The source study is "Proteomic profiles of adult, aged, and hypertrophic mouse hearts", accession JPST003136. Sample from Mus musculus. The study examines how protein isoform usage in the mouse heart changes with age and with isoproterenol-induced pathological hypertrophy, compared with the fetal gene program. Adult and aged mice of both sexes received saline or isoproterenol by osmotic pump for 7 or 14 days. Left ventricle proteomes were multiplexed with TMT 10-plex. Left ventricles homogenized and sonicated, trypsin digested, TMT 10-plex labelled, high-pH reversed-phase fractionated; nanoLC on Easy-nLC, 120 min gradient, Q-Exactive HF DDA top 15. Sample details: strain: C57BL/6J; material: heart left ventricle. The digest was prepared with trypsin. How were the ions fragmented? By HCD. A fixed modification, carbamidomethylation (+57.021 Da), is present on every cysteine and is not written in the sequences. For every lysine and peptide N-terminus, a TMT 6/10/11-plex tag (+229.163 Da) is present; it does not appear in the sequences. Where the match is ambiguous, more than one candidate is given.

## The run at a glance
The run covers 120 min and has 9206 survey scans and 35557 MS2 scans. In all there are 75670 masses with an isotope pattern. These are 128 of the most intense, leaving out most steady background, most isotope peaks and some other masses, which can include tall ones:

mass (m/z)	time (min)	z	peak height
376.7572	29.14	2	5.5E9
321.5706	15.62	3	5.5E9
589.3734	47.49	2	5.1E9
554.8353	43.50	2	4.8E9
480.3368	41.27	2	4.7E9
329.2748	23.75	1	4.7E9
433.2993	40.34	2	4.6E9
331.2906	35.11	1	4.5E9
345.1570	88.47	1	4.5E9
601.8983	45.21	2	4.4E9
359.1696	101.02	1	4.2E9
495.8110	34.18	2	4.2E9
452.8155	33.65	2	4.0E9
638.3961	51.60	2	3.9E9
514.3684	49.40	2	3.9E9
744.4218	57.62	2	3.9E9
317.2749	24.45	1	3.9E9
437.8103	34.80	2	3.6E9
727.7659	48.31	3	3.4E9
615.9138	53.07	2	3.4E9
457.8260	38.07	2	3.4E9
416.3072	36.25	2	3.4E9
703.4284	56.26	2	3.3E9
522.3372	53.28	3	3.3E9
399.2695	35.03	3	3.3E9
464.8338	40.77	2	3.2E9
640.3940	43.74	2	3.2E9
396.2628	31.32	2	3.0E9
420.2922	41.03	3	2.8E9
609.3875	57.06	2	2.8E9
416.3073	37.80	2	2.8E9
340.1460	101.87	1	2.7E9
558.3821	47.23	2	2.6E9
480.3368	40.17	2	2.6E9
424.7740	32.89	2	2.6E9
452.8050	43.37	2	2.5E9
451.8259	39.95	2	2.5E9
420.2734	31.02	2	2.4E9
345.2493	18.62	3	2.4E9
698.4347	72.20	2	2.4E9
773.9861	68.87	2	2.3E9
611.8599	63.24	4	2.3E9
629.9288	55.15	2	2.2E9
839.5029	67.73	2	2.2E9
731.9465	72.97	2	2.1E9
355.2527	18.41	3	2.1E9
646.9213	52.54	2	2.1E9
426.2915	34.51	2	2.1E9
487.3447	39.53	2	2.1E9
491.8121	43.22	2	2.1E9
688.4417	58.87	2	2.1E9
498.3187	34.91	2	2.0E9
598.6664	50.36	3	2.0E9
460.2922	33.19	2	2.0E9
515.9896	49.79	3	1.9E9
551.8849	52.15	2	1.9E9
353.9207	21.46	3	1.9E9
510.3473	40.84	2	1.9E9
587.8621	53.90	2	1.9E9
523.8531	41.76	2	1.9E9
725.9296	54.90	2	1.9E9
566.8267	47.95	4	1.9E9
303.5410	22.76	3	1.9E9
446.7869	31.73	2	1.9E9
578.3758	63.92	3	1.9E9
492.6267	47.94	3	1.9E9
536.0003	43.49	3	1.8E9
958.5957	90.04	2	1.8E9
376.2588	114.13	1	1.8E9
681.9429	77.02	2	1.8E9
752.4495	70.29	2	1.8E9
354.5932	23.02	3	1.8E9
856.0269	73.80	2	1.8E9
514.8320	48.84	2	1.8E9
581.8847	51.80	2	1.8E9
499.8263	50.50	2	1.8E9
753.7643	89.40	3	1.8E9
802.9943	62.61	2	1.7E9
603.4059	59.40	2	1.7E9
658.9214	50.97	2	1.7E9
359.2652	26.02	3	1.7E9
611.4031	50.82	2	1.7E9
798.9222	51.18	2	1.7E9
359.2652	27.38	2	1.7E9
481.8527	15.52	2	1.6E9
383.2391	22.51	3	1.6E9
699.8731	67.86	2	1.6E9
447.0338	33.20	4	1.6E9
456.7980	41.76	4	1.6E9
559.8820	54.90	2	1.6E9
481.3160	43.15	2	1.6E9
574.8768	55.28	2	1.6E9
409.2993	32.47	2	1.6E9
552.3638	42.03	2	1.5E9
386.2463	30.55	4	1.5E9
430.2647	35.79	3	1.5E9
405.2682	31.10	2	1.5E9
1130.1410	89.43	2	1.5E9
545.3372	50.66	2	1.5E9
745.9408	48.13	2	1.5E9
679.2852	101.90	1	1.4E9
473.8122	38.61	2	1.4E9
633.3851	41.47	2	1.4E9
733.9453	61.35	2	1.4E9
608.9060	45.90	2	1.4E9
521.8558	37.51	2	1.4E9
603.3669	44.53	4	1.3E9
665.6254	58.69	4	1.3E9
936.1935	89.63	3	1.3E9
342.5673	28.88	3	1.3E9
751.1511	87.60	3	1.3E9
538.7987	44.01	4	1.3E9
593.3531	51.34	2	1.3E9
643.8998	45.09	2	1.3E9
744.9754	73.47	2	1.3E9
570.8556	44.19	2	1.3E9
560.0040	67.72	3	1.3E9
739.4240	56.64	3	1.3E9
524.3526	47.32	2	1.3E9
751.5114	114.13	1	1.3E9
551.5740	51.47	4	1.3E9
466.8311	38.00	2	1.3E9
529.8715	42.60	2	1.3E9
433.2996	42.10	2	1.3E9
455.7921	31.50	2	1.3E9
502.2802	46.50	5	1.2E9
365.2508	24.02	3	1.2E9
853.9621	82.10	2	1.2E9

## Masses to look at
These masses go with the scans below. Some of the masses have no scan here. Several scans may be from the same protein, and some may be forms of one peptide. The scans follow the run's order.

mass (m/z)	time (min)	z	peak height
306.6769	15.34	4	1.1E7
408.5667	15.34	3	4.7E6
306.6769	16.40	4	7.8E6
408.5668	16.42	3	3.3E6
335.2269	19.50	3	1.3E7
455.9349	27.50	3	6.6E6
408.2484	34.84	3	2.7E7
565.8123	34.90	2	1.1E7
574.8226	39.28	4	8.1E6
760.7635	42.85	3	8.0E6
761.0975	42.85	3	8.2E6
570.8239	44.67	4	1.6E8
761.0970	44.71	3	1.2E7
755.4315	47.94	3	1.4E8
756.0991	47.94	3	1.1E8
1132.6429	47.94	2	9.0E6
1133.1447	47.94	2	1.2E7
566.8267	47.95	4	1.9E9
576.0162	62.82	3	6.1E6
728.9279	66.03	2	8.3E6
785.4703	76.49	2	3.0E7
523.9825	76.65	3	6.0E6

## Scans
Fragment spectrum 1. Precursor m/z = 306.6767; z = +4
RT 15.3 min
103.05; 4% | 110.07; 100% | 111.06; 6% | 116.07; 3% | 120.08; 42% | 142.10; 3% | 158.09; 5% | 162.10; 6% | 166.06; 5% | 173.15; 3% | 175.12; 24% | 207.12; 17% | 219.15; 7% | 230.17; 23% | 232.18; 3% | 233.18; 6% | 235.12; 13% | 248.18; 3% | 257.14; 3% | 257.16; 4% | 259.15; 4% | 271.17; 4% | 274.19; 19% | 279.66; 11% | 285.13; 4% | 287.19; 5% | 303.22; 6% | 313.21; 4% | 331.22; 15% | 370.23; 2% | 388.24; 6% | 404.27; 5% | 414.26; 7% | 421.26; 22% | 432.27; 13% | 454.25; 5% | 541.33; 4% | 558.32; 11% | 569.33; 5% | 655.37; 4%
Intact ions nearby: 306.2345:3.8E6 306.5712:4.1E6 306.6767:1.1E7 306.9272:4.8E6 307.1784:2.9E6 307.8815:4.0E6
Candidate: TTHPHFVR [very strong]
From: Myosin-6 (Myh6, Q02566) (or a close relative)
Fragment ions: 175.12 -> y1; 274.19 -> y2; 421.26 -> y3; 558.32 -> y4; 279.66 -> y4++; 655.37 -> y5; 331.22 -> b1; 432.27 -> b2; 569.33 -> b3; 158.09 -> y1-NH3; 257.16 -> y2-NH3; 414.26 -> b2-H2O; 303.22 -> a1; 404.27 -> a2; 541.33 -> a3; 207.12 -> int(HP-CO); 235.12 -> int(HP); 257.14 -> int(HF-CO); 285.13 -> int(HF); 110.07 -> imm(H); 120.08 -> imm(F); 230.17 -> cleaved tag

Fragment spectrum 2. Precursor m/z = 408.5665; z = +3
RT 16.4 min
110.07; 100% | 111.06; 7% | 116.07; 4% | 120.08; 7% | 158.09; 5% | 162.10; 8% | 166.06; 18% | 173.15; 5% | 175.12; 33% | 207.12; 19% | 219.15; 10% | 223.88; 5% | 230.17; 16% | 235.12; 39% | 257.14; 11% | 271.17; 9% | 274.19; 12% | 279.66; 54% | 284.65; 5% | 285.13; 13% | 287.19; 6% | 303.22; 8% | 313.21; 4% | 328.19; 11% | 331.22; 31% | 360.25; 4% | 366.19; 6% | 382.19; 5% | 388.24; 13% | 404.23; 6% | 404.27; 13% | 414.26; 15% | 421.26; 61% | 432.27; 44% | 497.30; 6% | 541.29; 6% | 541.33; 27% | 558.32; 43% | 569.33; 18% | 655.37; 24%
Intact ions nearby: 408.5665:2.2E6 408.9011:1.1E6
Same neutral mass as scan 1, at another charge. Recurring here: scan 1's b2, b3, y1, y2, y3, y4, y4++ and y5.
Candidate: TTHPHFVR [very strong]
From: Myosin-6 (Myh6, Q02566) (or a close relative)
Fragment ions: 175.12 -> y1; 274.19 -> y2; 421.26 -> y3; 558.32 -> y4; 279.66 -> y4++; 655.37 -> y5; 328.19 -> y5++; 331.22 -> b1; 432.27 -> b2; 569.33 -> b3; 158.09 -> y1-NH3; 404.23 -> y3-NH3; 541.29 -> y4-NH3; 414.26 -> b2-H2O; 303.22 -> a1; 404.27 -> a2; 541.33 -> a3; 207.12 -> int(HP-CO); 235.12 -> int(HP); 257.14 -> int(HF-CO); 285.13 -> int(HF); 382.19 -> int(PHF); 110.07 -> imm(H); 120.08 -> imm(F); 230.17 -> cleaved tag

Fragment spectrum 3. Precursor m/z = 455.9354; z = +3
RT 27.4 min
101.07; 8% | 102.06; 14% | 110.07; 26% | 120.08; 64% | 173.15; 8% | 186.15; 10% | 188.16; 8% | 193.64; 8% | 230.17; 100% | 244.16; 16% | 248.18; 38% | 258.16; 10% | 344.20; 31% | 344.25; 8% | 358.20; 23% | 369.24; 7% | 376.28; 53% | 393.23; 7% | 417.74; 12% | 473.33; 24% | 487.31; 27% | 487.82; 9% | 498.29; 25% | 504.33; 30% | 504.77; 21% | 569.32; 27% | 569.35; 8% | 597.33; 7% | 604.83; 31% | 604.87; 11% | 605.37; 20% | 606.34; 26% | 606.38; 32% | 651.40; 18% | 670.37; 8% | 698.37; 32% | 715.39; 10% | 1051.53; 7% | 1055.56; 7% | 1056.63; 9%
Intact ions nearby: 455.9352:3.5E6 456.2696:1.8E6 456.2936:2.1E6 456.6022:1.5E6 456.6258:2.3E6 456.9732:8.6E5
Candidate: REAEFQK [very strong]
From: Myosin-6 (Myh6, Q02566) (or a close relative)
Fragment ions: 376.28 -> y1; 504.33 -> y2; 651.40 -> y3; 193.64 -> b1++; 258.16 -> b2++; 715.39 -> b4; 358.20 -> b4++; 487.31 -> y2-NH3; 498.29 -> b2-NH3; 569.32 -> b3-NH3; 698.37 -> b4-NH3; 101.07 -> imm(Q); 102.06 -> imm(E); 120.08 -> imm(F); 230.17 -> cleaved tag

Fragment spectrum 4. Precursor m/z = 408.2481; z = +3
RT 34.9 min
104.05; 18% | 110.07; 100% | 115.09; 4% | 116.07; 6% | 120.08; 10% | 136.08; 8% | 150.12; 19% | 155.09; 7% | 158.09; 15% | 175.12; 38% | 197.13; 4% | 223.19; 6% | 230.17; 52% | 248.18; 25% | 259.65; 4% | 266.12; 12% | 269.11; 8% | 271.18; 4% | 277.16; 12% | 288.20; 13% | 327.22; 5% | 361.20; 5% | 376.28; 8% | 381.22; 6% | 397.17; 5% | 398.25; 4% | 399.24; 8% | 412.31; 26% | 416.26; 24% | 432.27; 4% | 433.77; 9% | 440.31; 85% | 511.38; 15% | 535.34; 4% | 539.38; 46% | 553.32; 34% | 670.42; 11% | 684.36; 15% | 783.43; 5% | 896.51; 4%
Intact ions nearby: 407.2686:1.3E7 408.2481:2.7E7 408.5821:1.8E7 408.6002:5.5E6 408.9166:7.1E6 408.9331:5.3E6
Candidate: PLVMHQLR [very strong]
From: Myosin-6 (Myh6, Q02566) (or a close relative)
Fragment ions: 175.12 -> y1; 288.20 -> y2; 416.26 -> y3; 553.32 -> y4; 277.16 -> y4++; 684.36 -> y5; 783.43 -> y6; 896.51 -> y7; 327.22 -> b1; 440.31 -> b2; 539.38 -> b3; 670.42 -> b4; 158.09 -> y1-NH3; 271.18 -> y2-NH3; 398.25 -> y3-H2O; 399.24 -> y3-NH3; 412.31 -> a2; 511.38 -> a3; 266.12 -> int(HQ); 269.11 -> int(MH); 397.17 -> int(MHQ); 104.05 -> imm(M); 110.07 -> imm(H); 230.17 -> cleaved tag

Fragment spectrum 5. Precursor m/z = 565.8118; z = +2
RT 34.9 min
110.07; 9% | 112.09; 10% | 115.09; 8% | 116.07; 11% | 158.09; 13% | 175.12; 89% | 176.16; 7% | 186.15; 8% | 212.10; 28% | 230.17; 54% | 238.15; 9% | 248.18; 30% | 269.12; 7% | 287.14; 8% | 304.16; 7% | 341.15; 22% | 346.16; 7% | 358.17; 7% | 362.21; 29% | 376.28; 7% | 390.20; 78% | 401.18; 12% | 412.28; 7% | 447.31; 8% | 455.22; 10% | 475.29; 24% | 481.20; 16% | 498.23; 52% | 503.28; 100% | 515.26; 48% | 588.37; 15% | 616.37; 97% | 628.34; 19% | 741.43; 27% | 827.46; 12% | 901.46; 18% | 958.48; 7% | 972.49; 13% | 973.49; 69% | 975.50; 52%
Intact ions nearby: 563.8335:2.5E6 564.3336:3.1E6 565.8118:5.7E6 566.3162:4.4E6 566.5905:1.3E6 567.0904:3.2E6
Candidate: CIIPNER [very strong]
From: Myosin-6 (Myh6, Q02566)
Fragment ions: 175.12 -> y1; 304.16 -> y2; 515.26 -> y4; 628.34 -> y5; 741.43 -> y6; 390.20 -> b1; 503.28 -> b2; 616.37 -> b3; 827.46 -> b5; 158.09 -> y1-NH3; 287.14 -> y2-NH3; 401.18 -> y3-NH3; 498.23 -> y4-NH3; 362.21 -> a1; 475.29 -> a2; 588.37 -> a3; 212.10 -> int(PN); 341.15 -> int(PNE); 112.09 -> imm(R-NH3); 230.17 -> cleaved tag

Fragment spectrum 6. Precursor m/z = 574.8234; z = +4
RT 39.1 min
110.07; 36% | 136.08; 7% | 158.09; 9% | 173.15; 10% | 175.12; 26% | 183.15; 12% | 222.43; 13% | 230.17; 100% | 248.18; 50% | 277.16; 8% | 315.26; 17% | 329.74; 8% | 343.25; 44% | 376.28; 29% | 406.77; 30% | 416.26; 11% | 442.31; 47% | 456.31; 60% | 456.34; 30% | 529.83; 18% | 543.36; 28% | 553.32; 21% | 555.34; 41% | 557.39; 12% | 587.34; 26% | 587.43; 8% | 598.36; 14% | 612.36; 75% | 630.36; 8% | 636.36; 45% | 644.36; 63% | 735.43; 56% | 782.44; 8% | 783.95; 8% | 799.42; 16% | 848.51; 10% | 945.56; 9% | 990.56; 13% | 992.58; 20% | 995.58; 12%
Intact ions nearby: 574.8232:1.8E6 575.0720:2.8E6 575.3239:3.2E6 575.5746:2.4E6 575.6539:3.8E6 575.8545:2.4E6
Relative to scan 4, the neutral mass is about 1073.54 Da heavier. The peaks in common include that scan's y1, y3, y4 and y4++.
Candidate: KAPGVM(ox)DNPLVM(ox)HQLR [very strong]
From: Myosin-6 (Myh6, Q02566)
Fragment ions: 175.12 -> y1; 416.26 -> y3; 553.32 -> y4; 277.16 -> y4++; 799.42 -> y6; 587.43 -> b1; 329.74 -> b2++; 406.77 -> b4++; 456.31 -> b5++; 529.83 -> b6++; 587.34 -> b7++; 644.36 -> b8++; 158.09 -> y1-NH3; 636.36 -> y5-CH4SO; 735.43 -> y6-CH4SO; 848.51 -> y7-CH4SO; 945.56 -> y8-CH4SO; 110.07 -> imm(H); 230.17 -> cleaved tag

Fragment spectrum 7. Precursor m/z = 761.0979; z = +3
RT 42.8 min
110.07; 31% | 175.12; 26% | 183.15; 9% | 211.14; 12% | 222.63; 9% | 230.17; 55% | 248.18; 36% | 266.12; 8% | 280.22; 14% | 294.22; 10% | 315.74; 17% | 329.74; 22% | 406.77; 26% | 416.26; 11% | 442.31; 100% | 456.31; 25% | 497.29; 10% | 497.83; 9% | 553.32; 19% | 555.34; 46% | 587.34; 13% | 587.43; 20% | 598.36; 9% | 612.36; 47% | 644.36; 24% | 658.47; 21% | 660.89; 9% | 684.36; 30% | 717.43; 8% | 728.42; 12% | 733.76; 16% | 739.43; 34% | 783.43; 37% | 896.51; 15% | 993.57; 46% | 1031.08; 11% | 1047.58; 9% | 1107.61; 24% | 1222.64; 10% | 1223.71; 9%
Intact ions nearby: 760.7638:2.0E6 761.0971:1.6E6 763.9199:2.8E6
Candidate: KAPGVM(ox)DNPLVMHQLR with an M+1 precursor [very strong]
From: Myosin-6 (Myh6, Q02566)
Fragment ions: 175.12 -> y1; 416.26 -> y3; 553.32 -> y4; 684.36 -> y5; 783.43 -> y6; 896.51 -> y7; 993.57 -> y8; 497.29 -> y8++; 1107.61 -> y9; 1222.64 -> y10; 587.43 -> b1; 294.22 -> b1++; 658.47 -> b2; 329.74 -> b2++; 406.77 -> b4++; 456.31 -> b5++; 587.34 -> b7++; 644.36 -> b8++; 1223.71 -> b8-CH4SO; 739.43 -> parent-CH4SO+++; 183.15 -> int(PL-CO); 211.14 -> int(PL); 266.12 -> int(HQ); 110.07 -> imm(H); 230.17 -> cleaved tag

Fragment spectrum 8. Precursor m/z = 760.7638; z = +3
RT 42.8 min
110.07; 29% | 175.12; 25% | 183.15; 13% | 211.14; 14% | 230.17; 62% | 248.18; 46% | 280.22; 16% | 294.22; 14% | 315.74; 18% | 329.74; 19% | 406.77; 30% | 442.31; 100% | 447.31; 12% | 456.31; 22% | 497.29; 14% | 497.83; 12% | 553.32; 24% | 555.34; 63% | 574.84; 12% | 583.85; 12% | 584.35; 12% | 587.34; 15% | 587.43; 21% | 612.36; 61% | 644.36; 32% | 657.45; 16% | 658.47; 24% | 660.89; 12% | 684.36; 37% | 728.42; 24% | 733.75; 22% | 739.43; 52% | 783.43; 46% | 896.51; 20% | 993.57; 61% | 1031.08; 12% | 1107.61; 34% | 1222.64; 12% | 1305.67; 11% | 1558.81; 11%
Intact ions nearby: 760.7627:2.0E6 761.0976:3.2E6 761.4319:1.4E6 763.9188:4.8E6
Relative to scan 6, the neutral mass is about 15.99 Da lighter. Shared peaks include that scan's b1, b2++, b4++, b5++, b7++, b8++, y1 and y4. Shifted by that mass: that scan's y6 to 783.43.
Candidate: KAPGVM(ox)DNPLVMHQLR [very strong]
From: Myosin-6 (Myh6, Q02566)
Fragment ions: 175.12 -> y1; 553.32 -> y4; 684.36 -> y5; 783.43 -> y6; 896.51 -> y7; 993.57 -> y8; 497.29 -> y8++; 1107.61 -> y9; 1222.64 -> y10; 587.43 -> b1; 294.22 -> b1++; 658.47 -> b2; 329.74 -> b2++; 406.77 -> b4++; 456.31 -> b5++; 587.34 -> b7++; 644.36 -> b8++; 1305.67 -> y11-CH4SO; 1558.81 -> y14-CH4SO; 739.43 -> parent-CH4SO+++; 183.15 -> int(PL-CO); 211.14 -> int(PL); 110.07 -> imm(H); 230.17 -> cleaved tag

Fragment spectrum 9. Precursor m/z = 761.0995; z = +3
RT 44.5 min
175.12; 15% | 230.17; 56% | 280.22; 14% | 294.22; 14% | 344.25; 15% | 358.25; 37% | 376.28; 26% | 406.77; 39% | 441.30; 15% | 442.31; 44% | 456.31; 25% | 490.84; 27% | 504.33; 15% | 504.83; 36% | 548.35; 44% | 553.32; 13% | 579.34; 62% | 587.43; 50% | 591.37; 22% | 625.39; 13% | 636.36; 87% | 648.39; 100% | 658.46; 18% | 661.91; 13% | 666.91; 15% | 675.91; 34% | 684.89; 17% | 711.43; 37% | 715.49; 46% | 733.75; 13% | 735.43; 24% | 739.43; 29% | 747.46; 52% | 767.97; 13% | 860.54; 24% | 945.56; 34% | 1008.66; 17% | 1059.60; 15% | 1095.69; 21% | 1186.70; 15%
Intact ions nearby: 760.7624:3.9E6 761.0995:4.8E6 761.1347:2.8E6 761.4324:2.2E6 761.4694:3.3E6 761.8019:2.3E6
Candidate: KAPGVMDNPLVM(ox)HQLR with an M+1 precursor [strong]; else KAGPVMDNPLVM(ox)HQLR with an M+1 precursor [very weak]
From: Myosin-6 (Myh6, Q02566)
Fragment ions, taking the likeliest candidate: 175.12 -> y1; 553.32 -> y4; 587.43 -> b1; 294.22 -> b1++; 658.46 -> b2; 406.77 -> b4++; 456.31 -> b5++; 579.34 -> b7++; 636.36 -> b8++; 684.89 -> b9++; 735.43 -> y6-CH4SO; 945.56 -> y8-CH4SO; 1059.60 -> y9-CH4SO; 739.43 -> parent-CH4SO+++; 230.17 -> cleaved tag

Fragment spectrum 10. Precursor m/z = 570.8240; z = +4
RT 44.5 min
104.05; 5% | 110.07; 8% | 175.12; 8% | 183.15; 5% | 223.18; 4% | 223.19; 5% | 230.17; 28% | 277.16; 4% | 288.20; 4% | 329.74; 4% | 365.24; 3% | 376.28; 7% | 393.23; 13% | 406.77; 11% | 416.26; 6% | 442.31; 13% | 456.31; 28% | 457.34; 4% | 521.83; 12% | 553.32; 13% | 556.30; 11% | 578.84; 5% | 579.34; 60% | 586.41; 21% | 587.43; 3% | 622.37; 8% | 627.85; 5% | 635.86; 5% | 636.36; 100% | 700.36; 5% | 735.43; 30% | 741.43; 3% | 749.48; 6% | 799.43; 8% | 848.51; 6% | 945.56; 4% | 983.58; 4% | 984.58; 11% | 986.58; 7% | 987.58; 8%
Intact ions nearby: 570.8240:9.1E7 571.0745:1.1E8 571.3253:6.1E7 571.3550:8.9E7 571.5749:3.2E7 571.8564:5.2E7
The same neutral mass as scan 8, in a different charge state, but 2 min later. A modification may sit on another residue here, which would move the fragments between the two sites. Recurring here: that scan's b1, b2++, b4++, b5++, y1 and y4.
Candidate: KAPGVMDNPLVM(ox)HQLR [very strong]
From: Myosin-6 (Myh6, Q02566)
Fragment ions: 175.12 -> y1; 288.20 -> y2; 416.26 -> y3; 553.32 -> y4; 277.16 -> y4++; 700.36 -> y5; 799.43 -> y6; 587.43 -> b1; 329.74 -> b2++; 406.77 -> b4++; 456.31 -> b5++; 521.83 -> b6++; 579.34 -> b7++; 636.36 -> b8++; 741.43 -> b10++; 735.43 -> y6-CH4SO; 848.51 -> y7-CH4SO; 945.56 -> y8-CH4SO; 627.85 -> b8-NH3++; 104.05 -> imm(M); 110.07 -> imm(H); 230.17 -> cleaved tag

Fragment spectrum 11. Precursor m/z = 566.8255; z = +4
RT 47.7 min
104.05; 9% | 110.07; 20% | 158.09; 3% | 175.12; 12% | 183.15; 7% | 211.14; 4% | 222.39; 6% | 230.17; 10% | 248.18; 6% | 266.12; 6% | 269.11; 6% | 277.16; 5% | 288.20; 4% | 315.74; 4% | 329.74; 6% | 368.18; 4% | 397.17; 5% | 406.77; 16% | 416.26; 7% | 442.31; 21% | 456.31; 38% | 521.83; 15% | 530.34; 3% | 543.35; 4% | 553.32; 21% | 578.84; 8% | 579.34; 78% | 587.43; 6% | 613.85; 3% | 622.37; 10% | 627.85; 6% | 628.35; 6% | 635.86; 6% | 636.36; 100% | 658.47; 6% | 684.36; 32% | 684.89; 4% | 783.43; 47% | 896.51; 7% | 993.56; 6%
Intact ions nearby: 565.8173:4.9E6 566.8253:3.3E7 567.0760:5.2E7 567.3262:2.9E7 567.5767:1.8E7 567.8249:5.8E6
Relative to scan 10, the neutral mass is about 15.99 Da lighter. Recurring here: scan 10's b6++, b7++, b8++, y1, y2, y3, y4 and y4++. Moved by the same mass: scan 10's y5 to 684.36, y6 to 783.43.
Candidate: KAPGVMDNPLVMHQLR [very strong]
From: Myosin-6 (Myh6, Q02566)
Fragment ions: 175.12 -> y1; 288.20 -> y2; 416.26 -> y3; 553.32 -> y4; 277.16 -> y4++; 684.36 -> y5; 783.43 -> y6; 896.51 -> y7; 993.56 -> y8; 587.43 -> b1; 658.47 -> b2; 329.74 -> b2++; 406.77 -> b4++; 456.31 -> b5++; 521.83 -> b6++; 579.34 -> b7++; 636.36 -> b8++; 684.89 -> b9++; 158.09 -> y1-NH3; 627.85 -> b8-NH3++; 183.15 -> int(PL-CO); 211.14 -> int(PL); 266.12 -> int(HQ); 269.11 -> int(MH); 368.18 -> int(VMH); 397.17 -> int(MHQ); 104.05 -> imm(M); 110.07 -> imm(H); 230.17 -> cleaved tag; 628.35 -> b8-NH3++ 13C

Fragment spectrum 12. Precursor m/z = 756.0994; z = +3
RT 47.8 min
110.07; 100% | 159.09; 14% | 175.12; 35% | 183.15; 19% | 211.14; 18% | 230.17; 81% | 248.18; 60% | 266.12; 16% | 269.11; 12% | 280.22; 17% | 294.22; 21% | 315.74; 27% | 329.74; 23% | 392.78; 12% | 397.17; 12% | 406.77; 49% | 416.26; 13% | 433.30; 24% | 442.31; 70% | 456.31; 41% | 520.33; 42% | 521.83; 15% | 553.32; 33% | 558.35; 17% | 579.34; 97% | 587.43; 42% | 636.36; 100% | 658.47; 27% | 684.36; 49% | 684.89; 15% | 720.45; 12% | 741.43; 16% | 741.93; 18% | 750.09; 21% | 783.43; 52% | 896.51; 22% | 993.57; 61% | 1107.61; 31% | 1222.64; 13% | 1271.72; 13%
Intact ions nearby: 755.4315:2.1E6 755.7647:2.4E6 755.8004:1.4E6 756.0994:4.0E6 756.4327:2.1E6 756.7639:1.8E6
Candidate: KAPGVMDNPLVMHQLR with an M+2 precursor [very strong]
From: Myosin-6 (Myh6, Q02566)
Fragment ions: 175.12 -> y1; 416.26 -> y3; 553.32 -> y4; 684.36 -> y5; 783.43 -> y6; 896.51 -> y7; 993.57 -> y8; 1107.61 -> y9; 1222.64 -> y10; 587.43 -> b1; 294.22 -> b1++; 658.47 -> b2; 329.74 -> b2++; 406.77 -> b4++; 456.31 -> b5++; 521.83 -> b6++; 579.34 -> b7++; 1271.72 -> b8; 636.36 -> b8++; 684.89 -> b9++; 741.43 -> b10++; 183.15 -> int(PL-CO); 211.14 -> int(PL); 266.12 -> int(HQ); 269.11 -> int(MH); 397.17 -> int(MHQ); 110.07 -> imm(H); 230.17 -> cleaved tag; 741.93 -> b10++ 13C

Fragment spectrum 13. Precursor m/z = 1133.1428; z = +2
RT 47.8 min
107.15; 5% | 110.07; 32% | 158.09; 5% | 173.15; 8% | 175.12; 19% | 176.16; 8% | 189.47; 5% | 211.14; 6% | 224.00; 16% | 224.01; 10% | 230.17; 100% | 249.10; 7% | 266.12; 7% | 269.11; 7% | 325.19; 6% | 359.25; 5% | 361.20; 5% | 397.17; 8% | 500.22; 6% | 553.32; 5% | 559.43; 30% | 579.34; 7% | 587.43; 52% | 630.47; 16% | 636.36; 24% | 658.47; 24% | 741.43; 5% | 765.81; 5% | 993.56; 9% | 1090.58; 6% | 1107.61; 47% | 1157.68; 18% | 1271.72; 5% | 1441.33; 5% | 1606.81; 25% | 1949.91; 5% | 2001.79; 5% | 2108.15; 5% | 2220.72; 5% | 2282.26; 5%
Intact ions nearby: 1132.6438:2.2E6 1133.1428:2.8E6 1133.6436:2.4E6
Candidate: KAPGVMDNPLVMHQLR with an M+1 precursor [strong]
From: Myosin-6 (Myh6, Q02566)
Fragment ions: 175.12 -> y1; 553.32 -> y4; 993.56 -> y8; 1107.61 -> y9; 1606.81 -> y14; 587.43 -> b1; 658.47 -> b2; 1157.68 -> b7; 1271.72 -> b8; 636.36 -> b8++; 741.43 -> b10++; 158.09 -> y1-NH3; 1090.58 -> y9-NH3; 559.43 -> a1; 630.47 -> a2; 211.14 -> int(PL); 266.12 -> int(HQ); 269.11 -> int(MH); 325.19 -> int(NPL); 397.17 -> int(MHQ); 500.22 -> int(PGVMD); 110.07 -> imm(H); 230.17 -> cleaved tag

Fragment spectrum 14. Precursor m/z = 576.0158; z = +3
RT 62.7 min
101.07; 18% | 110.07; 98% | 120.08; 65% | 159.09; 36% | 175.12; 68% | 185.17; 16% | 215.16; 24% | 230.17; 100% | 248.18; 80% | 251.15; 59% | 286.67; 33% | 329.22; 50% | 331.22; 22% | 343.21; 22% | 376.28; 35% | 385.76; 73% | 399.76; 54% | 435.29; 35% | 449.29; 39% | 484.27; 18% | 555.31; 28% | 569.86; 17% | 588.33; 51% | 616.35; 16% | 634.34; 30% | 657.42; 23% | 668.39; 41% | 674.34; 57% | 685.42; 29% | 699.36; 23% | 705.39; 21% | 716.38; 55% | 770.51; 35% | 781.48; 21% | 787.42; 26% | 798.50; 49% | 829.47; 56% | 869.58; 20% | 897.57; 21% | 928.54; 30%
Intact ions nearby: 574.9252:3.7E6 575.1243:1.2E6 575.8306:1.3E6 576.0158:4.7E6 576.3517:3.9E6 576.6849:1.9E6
Candidate: RDALLVIQWNIR [very strong]
From: Myosin-6 (Myh6, Q02566)
Fragment ions: 175.12 -> y1; 588.33 -> y4; 716.38 -> y5; 829.47 -> y6; 928.54 -> y7; 251.15 -> b2++; 286.67 -> b3++; 685.42 -> b4; 343.21 -> b4++; 798.50 -> b5; 399.76 -> b5++; 897.57 -> b6; 449.29 -> b6++; 569.86 -> b8++; 699.36 -> y5-NH3; 484.27 -> b2-NH3; 555.31 -> b3-NH3; 668.39 -> b4-NH3; 781.48 -> b5-NH3; 657.42 -> a4; 770.51 -> a5; 869.58 -> a6; 101.07 -> imm(Q); 159.09 -> imm(W); 230.17 -> cleaved tag

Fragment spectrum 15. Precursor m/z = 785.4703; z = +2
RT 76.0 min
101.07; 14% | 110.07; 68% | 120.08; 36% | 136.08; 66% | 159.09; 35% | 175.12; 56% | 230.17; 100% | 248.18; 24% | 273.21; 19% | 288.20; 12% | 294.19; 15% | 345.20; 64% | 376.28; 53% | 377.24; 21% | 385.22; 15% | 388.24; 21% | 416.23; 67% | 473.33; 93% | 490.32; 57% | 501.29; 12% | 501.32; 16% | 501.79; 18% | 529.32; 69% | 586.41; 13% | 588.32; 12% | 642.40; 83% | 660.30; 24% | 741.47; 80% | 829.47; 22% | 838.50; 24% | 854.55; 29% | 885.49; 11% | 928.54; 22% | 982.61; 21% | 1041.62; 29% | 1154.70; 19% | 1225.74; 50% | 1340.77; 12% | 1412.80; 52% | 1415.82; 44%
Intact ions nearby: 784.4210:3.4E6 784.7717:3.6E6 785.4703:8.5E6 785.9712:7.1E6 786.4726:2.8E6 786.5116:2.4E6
Against scan 14, this peptide measures about 156.10 Da lighter. Shared peaks include that scan's y1, y4, y6 and y7. Shifted by that mass: that scan's b4 to 529.32 (b3 here), b5 to 642.40 (b4 here), b6 to 741.47 (b5 here).
Candidate: DALLVIQWNIR [very strong]
From: Myosin-6 (Myh6, Q02566)
Fragment ions: 175.12 -> y1; 288.20 -> y2; 588.32 -> y4; 829.47 -> y6; 928.54 -> y7; 1041.62 -> y8; 1154.70 -> y9; 1225.74 -> y10; 345.20 -> b1; 416.23 -> b2; 529.32 -> b3; 642.40 -> b4; 741.47 -> b5; 854.55 -> b6; 982.61 -> b7; 385.22 -> y3-NH3; 388.24 -> a2; 501.32 -> a3; 101.07 -> imm(Q); 159.09 -> imm(W); 230.17 -> cleaved tag

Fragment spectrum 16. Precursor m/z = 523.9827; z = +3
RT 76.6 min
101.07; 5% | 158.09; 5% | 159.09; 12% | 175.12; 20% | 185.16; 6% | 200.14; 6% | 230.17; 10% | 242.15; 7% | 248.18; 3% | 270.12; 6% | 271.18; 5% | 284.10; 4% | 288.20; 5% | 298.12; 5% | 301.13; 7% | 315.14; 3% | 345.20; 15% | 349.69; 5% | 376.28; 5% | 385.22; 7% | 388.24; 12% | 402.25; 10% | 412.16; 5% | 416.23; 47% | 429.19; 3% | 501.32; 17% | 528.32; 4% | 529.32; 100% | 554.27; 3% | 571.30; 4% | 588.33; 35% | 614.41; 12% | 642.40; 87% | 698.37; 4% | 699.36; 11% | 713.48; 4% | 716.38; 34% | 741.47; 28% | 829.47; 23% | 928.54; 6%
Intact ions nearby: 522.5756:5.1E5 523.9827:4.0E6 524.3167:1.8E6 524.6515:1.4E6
Same neutral mass as scan 15, at another charge. The peaks in common include that scan's b3, b4, b5, y1, y2, y4, y6 and y7.
Candidate: DALLVIQWNIR [very strong]
From: Myosin-6 (Myh6, Q02566)
Fragment ions: 175.12 -> y1; 288.20 -> y2; 402.25 -> y3; 588.33 -> y4; 716.38 -> y5; 829.47 -> y6; 928.54 -> y7; 345.20 -> b1; 416.23 -> b2; 529.32 -> b3; 642.40 -> b4; 741.47 -> b5; 158.09 -> y1-NH3; 271.18 -> y2-NH3; 385.22 -> y3-NH3; 571.30 -> y4-NH3; 699.36 -> y5-NH3; 388.24 -> a2; 501.32 -> a3; 614.41 -> a4; 713.48 -> a5; 242.15 -> int(IQ); 301.13 -> int(WN); 315.14 -> int(QW); 429.19 -> int(QWN); 101.07 -> imm(Q); 159.09 -> imm(W); 230.17 -> cleaved tag

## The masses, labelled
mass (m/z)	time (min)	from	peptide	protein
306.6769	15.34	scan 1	TTHPHFVR	Myh6 (or a close relative)
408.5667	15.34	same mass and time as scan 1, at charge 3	TTHPHFVR	Myh6 (or a close relative)
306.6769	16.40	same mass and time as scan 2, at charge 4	TTHPHFVR	Myh6 (or a close relative)
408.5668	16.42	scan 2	TTHPHFVR	Myh6 (or a close relative)
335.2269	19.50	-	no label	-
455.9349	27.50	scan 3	REAEFQK	Myh6 (or a close relative)
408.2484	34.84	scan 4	PLVMHQLR	Myh6 (or a close relative)
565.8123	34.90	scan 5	CIIPNER	Myh6
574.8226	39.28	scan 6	KAPGVM(ox)DNPLVM(ox)HQLR	Myh6
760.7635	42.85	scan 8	KAPGVM(ox)DNPLVMHQLR	Myh6
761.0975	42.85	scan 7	KAPGVM(ox)DNPLVMHQLR with an M+1 precursor	Myh6
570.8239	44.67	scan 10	KAPGVMDNPLVM(ox)HQLR	Myh6
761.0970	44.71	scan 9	KAPGVMDNPLVM(ox)HQLR with an M+1 precursor	Myh6
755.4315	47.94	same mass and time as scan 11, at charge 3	KAPGVMDNPLVMHQLR	Myh6
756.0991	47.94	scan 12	KAPGVMDNPLVMHQLR with an M+2 precursor	Myh6
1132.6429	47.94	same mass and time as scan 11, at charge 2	KAPGVMDNPLVMHQLR	Myh6
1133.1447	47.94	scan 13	KAPGVMDNPLVMHQLR with an M+1 precursor	Myh6
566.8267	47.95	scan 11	KAPGVMDNPLVMHQLR	Myh6
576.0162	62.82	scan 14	RDALLVIQWNIR	Myh6
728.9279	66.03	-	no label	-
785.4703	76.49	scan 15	DALLVIQWNIR	Myh6
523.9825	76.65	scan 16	DALLVIQWNIR	Myh6

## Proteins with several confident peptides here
- Scans 1, 2, 3, 4, 5, 6, 7, 8, 9, 10, 11, 12, 13, 14, 15 and 16: 7 peptides of Myosin-6 (Myh6, Q02566). These scans cover residues 666-696, 810-821 and 1169-1175 of its 1938 residues. 3 of the peptides could also come from a close relative.